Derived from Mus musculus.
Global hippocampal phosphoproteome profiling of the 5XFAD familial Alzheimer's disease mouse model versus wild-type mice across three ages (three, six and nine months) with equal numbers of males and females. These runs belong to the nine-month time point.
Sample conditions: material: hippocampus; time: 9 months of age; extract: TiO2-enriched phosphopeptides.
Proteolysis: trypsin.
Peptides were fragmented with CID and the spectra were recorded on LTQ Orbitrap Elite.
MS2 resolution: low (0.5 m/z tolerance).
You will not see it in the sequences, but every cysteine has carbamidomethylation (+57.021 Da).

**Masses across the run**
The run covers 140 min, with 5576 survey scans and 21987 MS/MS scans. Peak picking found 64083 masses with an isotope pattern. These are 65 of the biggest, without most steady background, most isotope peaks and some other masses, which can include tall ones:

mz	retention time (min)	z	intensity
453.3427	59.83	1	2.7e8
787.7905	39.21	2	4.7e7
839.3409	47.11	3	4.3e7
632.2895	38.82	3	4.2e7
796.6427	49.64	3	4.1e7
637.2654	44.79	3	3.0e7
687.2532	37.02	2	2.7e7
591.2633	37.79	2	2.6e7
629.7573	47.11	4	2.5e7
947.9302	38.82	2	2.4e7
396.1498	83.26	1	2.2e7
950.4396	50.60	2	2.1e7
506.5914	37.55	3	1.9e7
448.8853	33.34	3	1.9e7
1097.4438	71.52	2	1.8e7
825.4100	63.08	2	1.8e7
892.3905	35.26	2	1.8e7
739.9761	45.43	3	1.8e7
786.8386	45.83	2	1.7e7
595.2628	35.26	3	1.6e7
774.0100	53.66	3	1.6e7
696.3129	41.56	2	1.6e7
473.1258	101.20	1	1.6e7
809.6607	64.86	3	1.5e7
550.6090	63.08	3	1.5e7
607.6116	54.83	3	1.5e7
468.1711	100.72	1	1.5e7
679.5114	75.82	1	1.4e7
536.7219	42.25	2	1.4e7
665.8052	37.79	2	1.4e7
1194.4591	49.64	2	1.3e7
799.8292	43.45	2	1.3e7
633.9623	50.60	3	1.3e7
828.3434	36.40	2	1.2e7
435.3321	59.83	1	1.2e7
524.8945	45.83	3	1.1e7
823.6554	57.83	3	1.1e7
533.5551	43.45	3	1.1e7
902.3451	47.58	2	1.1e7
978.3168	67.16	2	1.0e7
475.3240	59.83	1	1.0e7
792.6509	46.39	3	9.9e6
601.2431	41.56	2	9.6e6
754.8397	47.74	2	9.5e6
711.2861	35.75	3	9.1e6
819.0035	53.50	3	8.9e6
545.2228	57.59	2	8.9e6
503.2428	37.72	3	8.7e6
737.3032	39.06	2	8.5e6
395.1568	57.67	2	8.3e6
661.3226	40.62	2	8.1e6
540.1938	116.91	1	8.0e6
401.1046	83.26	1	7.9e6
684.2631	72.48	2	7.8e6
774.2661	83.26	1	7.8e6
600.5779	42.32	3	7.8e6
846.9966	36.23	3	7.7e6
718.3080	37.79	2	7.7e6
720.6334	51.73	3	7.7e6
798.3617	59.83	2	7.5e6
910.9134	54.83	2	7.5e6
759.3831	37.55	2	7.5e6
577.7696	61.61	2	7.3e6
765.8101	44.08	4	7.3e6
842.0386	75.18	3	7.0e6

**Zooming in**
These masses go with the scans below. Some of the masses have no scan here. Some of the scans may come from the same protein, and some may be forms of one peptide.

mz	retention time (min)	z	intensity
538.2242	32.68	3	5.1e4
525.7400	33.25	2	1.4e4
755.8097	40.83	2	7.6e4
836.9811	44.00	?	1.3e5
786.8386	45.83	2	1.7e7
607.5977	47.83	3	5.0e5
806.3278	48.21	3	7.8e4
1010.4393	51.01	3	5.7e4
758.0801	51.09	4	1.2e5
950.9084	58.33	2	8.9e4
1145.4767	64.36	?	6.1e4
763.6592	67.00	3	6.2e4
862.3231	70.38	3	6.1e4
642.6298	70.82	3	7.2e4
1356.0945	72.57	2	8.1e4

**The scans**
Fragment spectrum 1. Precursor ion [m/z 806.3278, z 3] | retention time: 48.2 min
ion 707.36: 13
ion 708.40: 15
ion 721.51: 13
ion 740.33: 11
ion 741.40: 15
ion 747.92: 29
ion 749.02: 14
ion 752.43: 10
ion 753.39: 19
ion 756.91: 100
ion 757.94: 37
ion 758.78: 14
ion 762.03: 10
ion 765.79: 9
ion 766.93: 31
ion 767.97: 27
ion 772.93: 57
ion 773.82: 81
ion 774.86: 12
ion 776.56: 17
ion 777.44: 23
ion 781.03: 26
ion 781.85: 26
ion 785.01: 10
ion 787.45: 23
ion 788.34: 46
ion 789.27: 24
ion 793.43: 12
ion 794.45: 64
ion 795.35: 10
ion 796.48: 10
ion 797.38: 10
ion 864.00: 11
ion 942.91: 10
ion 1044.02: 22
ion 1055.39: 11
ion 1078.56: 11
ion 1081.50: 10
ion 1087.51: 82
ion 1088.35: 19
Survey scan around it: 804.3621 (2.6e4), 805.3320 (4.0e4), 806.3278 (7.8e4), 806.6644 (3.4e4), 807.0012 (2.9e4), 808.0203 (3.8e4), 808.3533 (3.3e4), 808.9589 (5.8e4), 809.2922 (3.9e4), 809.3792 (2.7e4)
Leading candidate: NESSDSALGDSES[+79.9663]EDTGPDIRR 0.30; or NESSDSALGDS[+79.9663]ESEDTGPDIRR 0.30; or NESSDSALGDSESEDT[+79.9663]GPDIRR 0.15; or NESSDS[+79.9663]ALGDSESEDTGPDIRR 0.05; or none of these 0.20
Same sequence; the site is what is uncertain.
Assigned peaks for the first candidate:
721.51,y12^2
753.39,b15-H3PO4^2
773.82,parent-H3PO4^3
864.00,y15^2
942.91,y17^2
1044.02,y19^2 or b20^2
1087.51,y20^2

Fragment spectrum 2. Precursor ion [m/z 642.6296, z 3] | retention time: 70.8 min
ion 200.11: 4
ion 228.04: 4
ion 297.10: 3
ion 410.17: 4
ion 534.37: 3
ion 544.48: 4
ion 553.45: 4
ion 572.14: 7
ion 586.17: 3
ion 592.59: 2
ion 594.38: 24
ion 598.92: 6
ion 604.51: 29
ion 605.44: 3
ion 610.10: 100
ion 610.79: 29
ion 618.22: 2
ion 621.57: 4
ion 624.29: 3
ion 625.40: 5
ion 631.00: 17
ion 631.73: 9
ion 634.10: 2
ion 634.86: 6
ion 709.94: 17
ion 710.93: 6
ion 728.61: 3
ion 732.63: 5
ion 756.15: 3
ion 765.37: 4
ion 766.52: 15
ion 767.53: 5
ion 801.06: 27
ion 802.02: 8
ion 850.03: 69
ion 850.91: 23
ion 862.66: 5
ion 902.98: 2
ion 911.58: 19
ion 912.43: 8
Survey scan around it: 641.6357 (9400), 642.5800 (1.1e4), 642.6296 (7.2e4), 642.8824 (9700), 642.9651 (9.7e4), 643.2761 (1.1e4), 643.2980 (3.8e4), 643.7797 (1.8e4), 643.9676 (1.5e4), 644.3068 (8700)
Leading candidate: NLS[+79.9663]LEAIQLCDRDGNK 0.90
Assigned peaks:
200.11,a2
228.04,b2
297.10,b3-H3PO4
410.17,b4-H3PO4
553.45,y9^2
709.94,y12^2
756.15,b13-H3PO4^2
766.52,y13^2
801.06,y14-H3PO4^2
850.03,y14^2

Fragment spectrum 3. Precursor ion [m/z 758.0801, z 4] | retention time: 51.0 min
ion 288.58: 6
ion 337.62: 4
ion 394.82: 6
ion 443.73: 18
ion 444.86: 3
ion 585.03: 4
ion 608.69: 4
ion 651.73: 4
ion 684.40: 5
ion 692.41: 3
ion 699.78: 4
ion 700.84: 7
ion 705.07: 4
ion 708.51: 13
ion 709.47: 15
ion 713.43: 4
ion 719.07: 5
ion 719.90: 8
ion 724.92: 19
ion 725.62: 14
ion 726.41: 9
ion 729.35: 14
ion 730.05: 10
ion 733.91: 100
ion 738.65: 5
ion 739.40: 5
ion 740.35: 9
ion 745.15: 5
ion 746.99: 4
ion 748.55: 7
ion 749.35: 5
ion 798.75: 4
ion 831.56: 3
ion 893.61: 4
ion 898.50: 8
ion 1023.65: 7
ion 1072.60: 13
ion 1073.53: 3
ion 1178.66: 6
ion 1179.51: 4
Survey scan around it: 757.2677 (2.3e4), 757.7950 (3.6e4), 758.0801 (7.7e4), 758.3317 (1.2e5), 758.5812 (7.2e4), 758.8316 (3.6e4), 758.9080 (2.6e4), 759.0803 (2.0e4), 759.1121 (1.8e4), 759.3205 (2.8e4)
Leading candidate: RRPPS[+79.9663]PDPNTKVS[+79.9663]EEAESQQWDTSK 0.35; or RRPPS[+79.9663]PDPNTKVSEEAESQQWDTS[+79.9663]K 0.20; or RRPPS[+79.9663]PDPNTKVSEEAES[+79.9663]QQWDTSK 0.15; or RRPPS[+79.9663]PDPNTKVSEEAESQQWDT[+79.9663]SK 0.10; or none of these 0.20
Same sequence; the site is what is uncertain.
Assigned peaks for the first candidate:
288.58,b5-H3PO4^2
394.82,b7-H3PO4^2
443.73,b7^2 or b8-H3PO4^2
709.47,y18-H2O^3
733.91,parent-H3PO4^4
1023.65,y18-H3PO4^2
1072.60,y18^2
1178.66,y20^2

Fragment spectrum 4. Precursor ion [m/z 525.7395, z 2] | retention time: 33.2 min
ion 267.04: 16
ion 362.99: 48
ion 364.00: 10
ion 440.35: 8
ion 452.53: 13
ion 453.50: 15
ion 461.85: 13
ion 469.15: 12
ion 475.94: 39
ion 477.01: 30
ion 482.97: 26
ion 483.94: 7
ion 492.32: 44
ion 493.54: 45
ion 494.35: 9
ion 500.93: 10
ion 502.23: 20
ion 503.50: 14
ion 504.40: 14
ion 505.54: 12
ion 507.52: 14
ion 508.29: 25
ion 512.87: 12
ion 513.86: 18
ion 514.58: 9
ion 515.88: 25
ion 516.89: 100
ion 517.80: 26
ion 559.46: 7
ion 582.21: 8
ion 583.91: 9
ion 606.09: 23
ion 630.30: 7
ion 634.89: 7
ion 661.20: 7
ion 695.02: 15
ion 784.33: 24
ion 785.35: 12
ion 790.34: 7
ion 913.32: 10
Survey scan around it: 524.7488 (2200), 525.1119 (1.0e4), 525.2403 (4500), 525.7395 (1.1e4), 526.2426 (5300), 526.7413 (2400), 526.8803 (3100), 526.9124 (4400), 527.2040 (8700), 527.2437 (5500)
Leading candidate: HEWEAHNK 0.85; or none of these 0.15
Assigned peaks:
267.04,b2
469.15,y4
516.89,parent-H2O^2
582.21,b4
784.33,y6
785.35,y6 13C
790.34,b6
913.32,y7

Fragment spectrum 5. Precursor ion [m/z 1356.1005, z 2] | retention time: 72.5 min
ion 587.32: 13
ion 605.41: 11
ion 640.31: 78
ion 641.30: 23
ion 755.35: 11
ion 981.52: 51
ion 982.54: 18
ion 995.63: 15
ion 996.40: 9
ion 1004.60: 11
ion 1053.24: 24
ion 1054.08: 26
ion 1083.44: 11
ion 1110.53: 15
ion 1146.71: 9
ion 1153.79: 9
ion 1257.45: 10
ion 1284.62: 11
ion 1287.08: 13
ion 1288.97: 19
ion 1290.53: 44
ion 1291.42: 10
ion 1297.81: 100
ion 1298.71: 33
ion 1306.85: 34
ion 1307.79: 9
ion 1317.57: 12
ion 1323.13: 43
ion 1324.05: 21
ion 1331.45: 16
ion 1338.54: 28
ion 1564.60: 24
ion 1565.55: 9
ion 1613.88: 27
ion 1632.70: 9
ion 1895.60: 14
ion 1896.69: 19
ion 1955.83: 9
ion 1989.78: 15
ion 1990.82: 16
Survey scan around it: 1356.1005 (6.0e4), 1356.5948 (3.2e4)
Leading candidate: GAIYSIPISEDGGGGSST[+79.9663]PEDPAEAPR at M+1 0.45; or GAIYSIPISEDGGGGS[+79.9663]STPEDPAEAPR at M+1 0.25; or GAIYSIPISEDGGGGSS[+79.9663]TPEDPAEAPR at M+1 0.20
Same sequence; the site is what is uncertain.
Assigned peaks for the first candidate:
587.32,b6-H2O
605.41,b6
640.31,y6
641.30,y6 13C
755.35,y7
981.52,y9
982.54,y9 13C
1004.60,y21-H3PO4^2
1146.71,b11
1153.79,y23^2
1306.85,parent-H3PO4^2
1317.57,b14
1564.60,y16
1565.55,y16 13C
1895.60,y19
1896.69,y19 13C
1955.83,b20

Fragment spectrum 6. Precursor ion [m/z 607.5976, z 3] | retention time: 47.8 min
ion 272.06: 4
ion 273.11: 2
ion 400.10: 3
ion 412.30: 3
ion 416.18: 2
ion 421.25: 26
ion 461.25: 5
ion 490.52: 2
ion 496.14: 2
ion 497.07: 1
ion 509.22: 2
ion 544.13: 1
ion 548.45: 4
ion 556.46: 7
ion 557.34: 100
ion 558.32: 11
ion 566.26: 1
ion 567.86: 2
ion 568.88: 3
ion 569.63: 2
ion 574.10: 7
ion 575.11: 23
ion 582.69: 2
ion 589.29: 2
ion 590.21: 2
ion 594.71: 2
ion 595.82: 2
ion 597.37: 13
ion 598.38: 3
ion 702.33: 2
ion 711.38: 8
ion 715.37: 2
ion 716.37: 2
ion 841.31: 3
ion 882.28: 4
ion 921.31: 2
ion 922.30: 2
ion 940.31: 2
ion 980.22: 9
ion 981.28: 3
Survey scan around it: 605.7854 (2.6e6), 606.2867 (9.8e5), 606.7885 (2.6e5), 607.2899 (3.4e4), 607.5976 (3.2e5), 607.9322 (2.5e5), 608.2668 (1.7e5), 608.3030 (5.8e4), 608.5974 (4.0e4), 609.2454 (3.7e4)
Leading candidate: GDQVS[+79.9663]QN[+0.9840]GLPAEQGSPR 0.60; or none of these 0.40
Assigned peaks:
272.06,y2
400.10,b4
412.30,y8-H2O^2
421.25,y8^2
597.37,b6-H3PO4
598.38,b6-H3PO4 13C
711.38,y13^2
841.31,y8
980.22,b9
981.28,b9 13C

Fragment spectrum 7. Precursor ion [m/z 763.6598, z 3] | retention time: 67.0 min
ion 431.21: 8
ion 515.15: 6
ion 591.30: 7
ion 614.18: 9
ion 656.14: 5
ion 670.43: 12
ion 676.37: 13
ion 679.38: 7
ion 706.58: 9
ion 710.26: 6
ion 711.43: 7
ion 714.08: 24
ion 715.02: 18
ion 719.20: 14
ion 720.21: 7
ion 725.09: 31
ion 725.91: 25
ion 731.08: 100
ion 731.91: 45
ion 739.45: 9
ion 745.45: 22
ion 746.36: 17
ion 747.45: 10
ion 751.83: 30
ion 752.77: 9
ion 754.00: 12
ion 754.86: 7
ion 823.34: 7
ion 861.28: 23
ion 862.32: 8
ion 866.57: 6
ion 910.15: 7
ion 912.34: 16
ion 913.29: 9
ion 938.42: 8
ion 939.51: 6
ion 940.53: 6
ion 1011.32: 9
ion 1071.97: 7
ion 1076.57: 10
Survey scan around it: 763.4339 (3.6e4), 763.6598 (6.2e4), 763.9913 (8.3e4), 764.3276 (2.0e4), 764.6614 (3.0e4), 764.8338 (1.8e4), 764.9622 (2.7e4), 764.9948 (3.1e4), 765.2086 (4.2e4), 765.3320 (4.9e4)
Leading candidate: HGTDLWIDSMNSAPSHS[+79.9663]PEK 0.70; or HGTDLWIDSMNSAPS[+79.9663]HSPEK 0.20; or none of these 0.10
Same sequence; the site is what is uncertain.
Assigned peaks for the first candidate:
431.21,y7^2
670.43,b12-H2O^2
676.37,y12^2
679.38,b12^2
710.26,b6
731.08,parent-H3PO4^3
823.34,b7
861.28,y7
862.32,y7 13C
866.57,b16-H2O^2
910.15,b17-H3PO4^2
938.42,b8
939.51,b8 13C
1071.97,b19^2
1076.57,y19^2

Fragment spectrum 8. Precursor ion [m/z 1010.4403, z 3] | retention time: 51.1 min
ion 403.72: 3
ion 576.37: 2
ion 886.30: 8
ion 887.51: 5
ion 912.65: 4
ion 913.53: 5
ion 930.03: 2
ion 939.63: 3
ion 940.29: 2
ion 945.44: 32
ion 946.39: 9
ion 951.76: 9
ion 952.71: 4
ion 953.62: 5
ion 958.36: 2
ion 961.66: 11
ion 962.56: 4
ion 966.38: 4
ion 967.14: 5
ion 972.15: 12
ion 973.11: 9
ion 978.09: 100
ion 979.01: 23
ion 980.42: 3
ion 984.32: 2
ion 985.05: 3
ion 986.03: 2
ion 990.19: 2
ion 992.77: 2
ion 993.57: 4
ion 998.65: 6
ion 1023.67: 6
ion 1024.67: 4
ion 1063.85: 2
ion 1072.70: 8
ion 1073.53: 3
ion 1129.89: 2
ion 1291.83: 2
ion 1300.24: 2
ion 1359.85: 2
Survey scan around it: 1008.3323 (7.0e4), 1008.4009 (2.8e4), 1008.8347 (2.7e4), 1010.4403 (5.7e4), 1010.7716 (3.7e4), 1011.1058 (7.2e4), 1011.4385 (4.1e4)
Leading candidate: RRPPS[+79.9663]PDPNTKVSEEAESQQWDTS[+79.9663]K 0.45; or RRPPS[+79.9663]PDPNTKVSEEAESQQWDT[+79.9663]SK 0.20; or RRPPS[+79.9663]PDPNTKVS[+79.9663]EEAESQQWDTSK 0.10; or RRPPS[+79.9663]PDPNTKVSEEAES[+79.9663]QQWDTSK 0.05; or none of these 0.20
Same sequence; the site is what is uncertain.
Assigned peaks for the first candidate:
576.37,b5-H3PO4
886.30,b7
912.65,b16-H2O^2
961.66,y8-H3PO4 or b24^3
966.38,b8-NH3
967.14,y16^2
972.15,y7
973.11,y7 13C
978.09,parent-H3PO4^3
980.42,b18-H3PO4^2
1023.67,y18-H3PO4^2
1072.70,y18^2

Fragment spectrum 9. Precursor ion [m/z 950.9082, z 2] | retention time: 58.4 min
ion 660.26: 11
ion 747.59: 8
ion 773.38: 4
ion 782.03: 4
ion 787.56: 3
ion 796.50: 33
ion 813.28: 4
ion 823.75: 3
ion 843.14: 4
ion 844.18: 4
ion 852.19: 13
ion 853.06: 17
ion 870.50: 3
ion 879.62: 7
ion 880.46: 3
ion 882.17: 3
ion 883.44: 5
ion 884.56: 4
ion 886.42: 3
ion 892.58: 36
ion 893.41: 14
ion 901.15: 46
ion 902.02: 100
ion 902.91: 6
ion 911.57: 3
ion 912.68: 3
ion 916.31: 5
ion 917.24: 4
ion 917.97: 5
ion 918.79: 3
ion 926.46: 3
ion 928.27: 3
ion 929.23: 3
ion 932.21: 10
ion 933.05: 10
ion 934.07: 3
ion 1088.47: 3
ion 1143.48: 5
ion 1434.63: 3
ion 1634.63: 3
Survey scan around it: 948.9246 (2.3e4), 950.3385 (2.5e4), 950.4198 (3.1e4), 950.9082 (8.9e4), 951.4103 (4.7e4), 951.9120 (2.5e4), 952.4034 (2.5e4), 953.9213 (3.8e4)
Leading candidate: AAS[+79.9663]PPAS[+79.9663]ASDLIEQQQK 0.85; or none of these 0.15
Assigned peaks:
660.26,y5
747.59,y14-H3PO4^2 or y13^2
773.38,y6
796.50,y14^2
813.28,b8
882.17,b9-H2O
886.42,y7
902.02,parent-H3PO4^2
1088.47,y9
1143.48,b12-H3PO4

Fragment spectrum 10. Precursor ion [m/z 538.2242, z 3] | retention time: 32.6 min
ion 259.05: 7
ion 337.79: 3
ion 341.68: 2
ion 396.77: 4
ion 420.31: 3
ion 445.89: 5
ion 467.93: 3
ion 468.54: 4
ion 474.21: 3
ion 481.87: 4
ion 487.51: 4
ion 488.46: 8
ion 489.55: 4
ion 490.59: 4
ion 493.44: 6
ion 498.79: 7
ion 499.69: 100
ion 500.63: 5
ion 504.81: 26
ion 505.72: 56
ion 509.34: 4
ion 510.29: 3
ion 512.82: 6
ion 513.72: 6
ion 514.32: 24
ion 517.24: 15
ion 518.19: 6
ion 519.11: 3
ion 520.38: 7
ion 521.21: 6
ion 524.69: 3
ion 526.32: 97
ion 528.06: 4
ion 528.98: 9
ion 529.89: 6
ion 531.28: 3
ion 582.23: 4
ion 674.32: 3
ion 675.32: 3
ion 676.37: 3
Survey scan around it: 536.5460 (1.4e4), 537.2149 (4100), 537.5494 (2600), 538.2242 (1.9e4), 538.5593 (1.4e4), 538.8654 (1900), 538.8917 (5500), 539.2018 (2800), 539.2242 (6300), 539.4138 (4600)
Leading candidate: HDTS[+79.9663]ASTQSTPASSR 0.20; or HDTSAS[+79.9663]TQSTPASSR 0.20; or HDTSASTQS[+79.9663]TPASSR 0.15; or HDTSASTQST[+79.9663]PASSR 0.15; or none of these 0.30
Same sequence; the site is what is uncertain.
Assigned peaks for the first candidate:
341.68,b7-H3PO4^2
420.31,y4
499.69,b10-H3PO4^2
505.72,parent-H3PO4^3
517.24,y5
518.19,y5 13C

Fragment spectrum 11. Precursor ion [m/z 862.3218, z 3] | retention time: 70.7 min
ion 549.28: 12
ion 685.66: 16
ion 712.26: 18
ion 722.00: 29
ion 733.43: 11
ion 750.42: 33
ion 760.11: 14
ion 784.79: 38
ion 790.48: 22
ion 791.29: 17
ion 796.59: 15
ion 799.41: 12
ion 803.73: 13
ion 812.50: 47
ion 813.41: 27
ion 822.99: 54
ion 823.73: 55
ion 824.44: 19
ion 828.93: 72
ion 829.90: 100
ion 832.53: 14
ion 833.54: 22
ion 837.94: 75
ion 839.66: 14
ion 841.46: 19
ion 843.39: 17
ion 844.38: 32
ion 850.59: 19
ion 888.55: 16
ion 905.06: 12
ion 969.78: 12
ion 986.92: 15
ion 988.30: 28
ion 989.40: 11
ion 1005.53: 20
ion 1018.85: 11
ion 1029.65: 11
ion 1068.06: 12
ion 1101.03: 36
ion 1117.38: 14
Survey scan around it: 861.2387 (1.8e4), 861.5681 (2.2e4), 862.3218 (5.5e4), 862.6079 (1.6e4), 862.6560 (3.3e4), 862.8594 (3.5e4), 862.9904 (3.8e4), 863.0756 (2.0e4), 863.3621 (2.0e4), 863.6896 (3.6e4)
Leading candidate: KDS[+79.9663]EGYSES[+79.9663]PDLEFEYADTDK 0.35; or KDSEGYS[+79.9663]ES[+79.9663]PDLEFEYADTDK 0.30; or KDS[+79.9663]EGYS[+79.9663]ESPDLEFEYADTDK 0.10; or KDSEGY[+79.9663]SES[+79.9663]PDLEFEYADTDK 0.05; or none of these 0.20
Same sequence; the site is what is uncertain.
Assigned peaks for the first candidate:
549.28,y5
685.66,b12-H3PO4^2
712.26,y6
722.00,y12^2
750.42,b13-H3PO4^2
760.11,b6
799.41,b13^2
823.73,b14-H3PO4^2
829.90,parent-H3PO4^3
841.46,y7
888.55,b15-H3PO4^2
969.78,b16-H3PO4^2
988.30,y8
989.40,y8 13C
1005.53,b17-H3PO4^2
1018.85,b16^2
1117.38,y9

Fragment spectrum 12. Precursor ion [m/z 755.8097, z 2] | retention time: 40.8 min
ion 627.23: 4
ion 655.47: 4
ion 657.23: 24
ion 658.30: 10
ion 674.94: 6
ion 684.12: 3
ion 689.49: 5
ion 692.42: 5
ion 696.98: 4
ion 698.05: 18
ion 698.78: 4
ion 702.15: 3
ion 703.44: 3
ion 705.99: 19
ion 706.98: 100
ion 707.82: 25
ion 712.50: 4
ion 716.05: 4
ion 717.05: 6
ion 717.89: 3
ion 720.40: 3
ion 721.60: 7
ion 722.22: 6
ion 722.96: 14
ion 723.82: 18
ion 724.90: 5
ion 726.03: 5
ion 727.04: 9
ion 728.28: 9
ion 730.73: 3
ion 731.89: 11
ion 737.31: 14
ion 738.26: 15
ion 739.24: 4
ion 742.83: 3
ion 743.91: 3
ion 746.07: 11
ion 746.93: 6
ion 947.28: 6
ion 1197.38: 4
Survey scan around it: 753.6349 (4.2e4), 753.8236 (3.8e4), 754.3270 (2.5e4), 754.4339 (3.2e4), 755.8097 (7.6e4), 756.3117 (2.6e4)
Leading candidate: SKS[+79.9663]EM[+15.9949]NYIEGEK 0.60; or S[+79.9663]KSEM[+15.9949]NYIEGEK 0.25
Same sequence; the site is what is uncertain.
Assigned peaks for the first candidate:
706.98,parent-H3PO4^2
720.40,y6-H2O
738.26,y6
739.24,y6 13C
1197.38,y10-H3PO4

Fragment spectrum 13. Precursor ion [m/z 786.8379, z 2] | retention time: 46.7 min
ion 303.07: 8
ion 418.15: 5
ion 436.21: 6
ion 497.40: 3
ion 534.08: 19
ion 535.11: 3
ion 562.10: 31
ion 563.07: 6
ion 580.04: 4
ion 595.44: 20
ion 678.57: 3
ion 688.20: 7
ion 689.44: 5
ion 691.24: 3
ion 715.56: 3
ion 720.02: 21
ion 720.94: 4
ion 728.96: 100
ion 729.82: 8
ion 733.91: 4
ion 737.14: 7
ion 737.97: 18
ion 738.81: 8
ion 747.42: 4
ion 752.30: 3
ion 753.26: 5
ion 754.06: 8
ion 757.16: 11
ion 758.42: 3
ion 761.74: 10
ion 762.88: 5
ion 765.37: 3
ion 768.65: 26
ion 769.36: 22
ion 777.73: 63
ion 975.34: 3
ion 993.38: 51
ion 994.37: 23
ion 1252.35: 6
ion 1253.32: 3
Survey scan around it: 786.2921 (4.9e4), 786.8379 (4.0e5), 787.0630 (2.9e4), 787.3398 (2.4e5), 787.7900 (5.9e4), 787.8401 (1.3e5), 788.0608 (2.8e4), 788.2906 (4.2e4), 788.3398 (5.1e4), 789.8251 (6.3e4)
Leading candidate: ESS[+79.9663]PVPS[+79.9663]PTLDRK 0.80; or ESS[+79.9663]PVPSPT[+79.9663]LDRK 0.05; or ES[+79.9663]SPVPS[+79.9663]PTLDRK 0.05
Same sequence; the site is what is uncertain.
Assigned peaks for the first candidate:
303.07,y2
418.15,y3
497.40,y8^2
562.10,b5-H2O
563.07,b5-H2O 13C
580.04,b5
595.44,y10^2
728.96,y6
729.82,y6 13C
737.97,parent-H3PO4^2
777.73,parent-H2O^2
975.34,y8-H2O
993.38,y8
1252.35,b11-H2O
1253.32,b11-H2O 13C

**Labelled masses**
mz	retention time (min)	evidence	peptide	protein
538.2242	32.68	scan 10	HDTS[+79.9663]ASTQSTPASSR (only a guess)	Sptbn1, if the peptide is right
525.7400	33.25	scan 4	HEWEAHNK	Sptbn1
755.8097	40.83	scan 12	SKS[+79.9663]EM[+15.9949]NYIEGEK (site uncertain)	Sorbs1
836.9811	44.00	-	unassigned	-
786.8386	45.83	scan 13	ESS[+79.9663]PVPS[+79.9663]PTLDRK (site uncertain)	Sptbn1
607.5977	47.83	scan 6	GDQVS[+79.9663]QN[+0.9840]GLPAEQGSPR (uncertain)	Sptbn1, if the peptide is right
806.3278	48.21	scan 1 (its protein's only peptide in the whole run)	NESSDSALGDSES[+79.9663]EDTGPDIRR (site uncertain)	Fnip1 (rests on one peptide)
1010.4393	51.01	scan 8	RRPPS[+79.9663]PDPNTKVSEEAESQQWDTS[+79.9663]K (only a guess)	Sptbn1, if the peptide is right
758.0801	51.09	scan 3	RRPPS[+79.9663]PDPNTKVS[+79.9663]EEAESQQWDTSK (only a guess)	Sptbn1, if the peptide is right
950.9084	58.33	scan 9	AAS[+79.9663]PPAS[+79.9663]ASDLIEQQQK	Strip1
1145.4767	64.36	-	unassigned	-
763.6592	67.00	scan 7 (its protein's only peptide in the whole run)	HGTDLWIDSMNSAPSHS[+79.9663]PEK (site uncertain)	Arfgap2 (rests on one peptide)
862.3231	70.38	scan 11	KDS[+79.9663]EGYSES[+79.9663]PDLEFEYADTDK (site uncertain)	Strip1
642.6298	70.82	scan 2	NLS[+79.9663]LEAIQLCDRDGNK	Phyhipl
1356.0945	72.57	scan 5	GAIYSIPISEDGGGGSST[+79.9663]PEDPAEAPR at M+1 (site uncertain)	Bcan

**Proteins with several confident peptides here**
- Scans 4 and 13: 2 peptides of Spectrin beta chain, non-erythrocytic 1 (Sptbn1, Q62261). These scans cover residues 2162-2174 and 2207-2214 of its 2363 residues. Scans 3, 6, 8 and 10 may belong here too.
- Scans 9 and 11: 2 peptides of Striatin-interacting protein 1 (Strip1, Q8C079). These scans cover residues 57-77 and 333-349 of its 837 residues.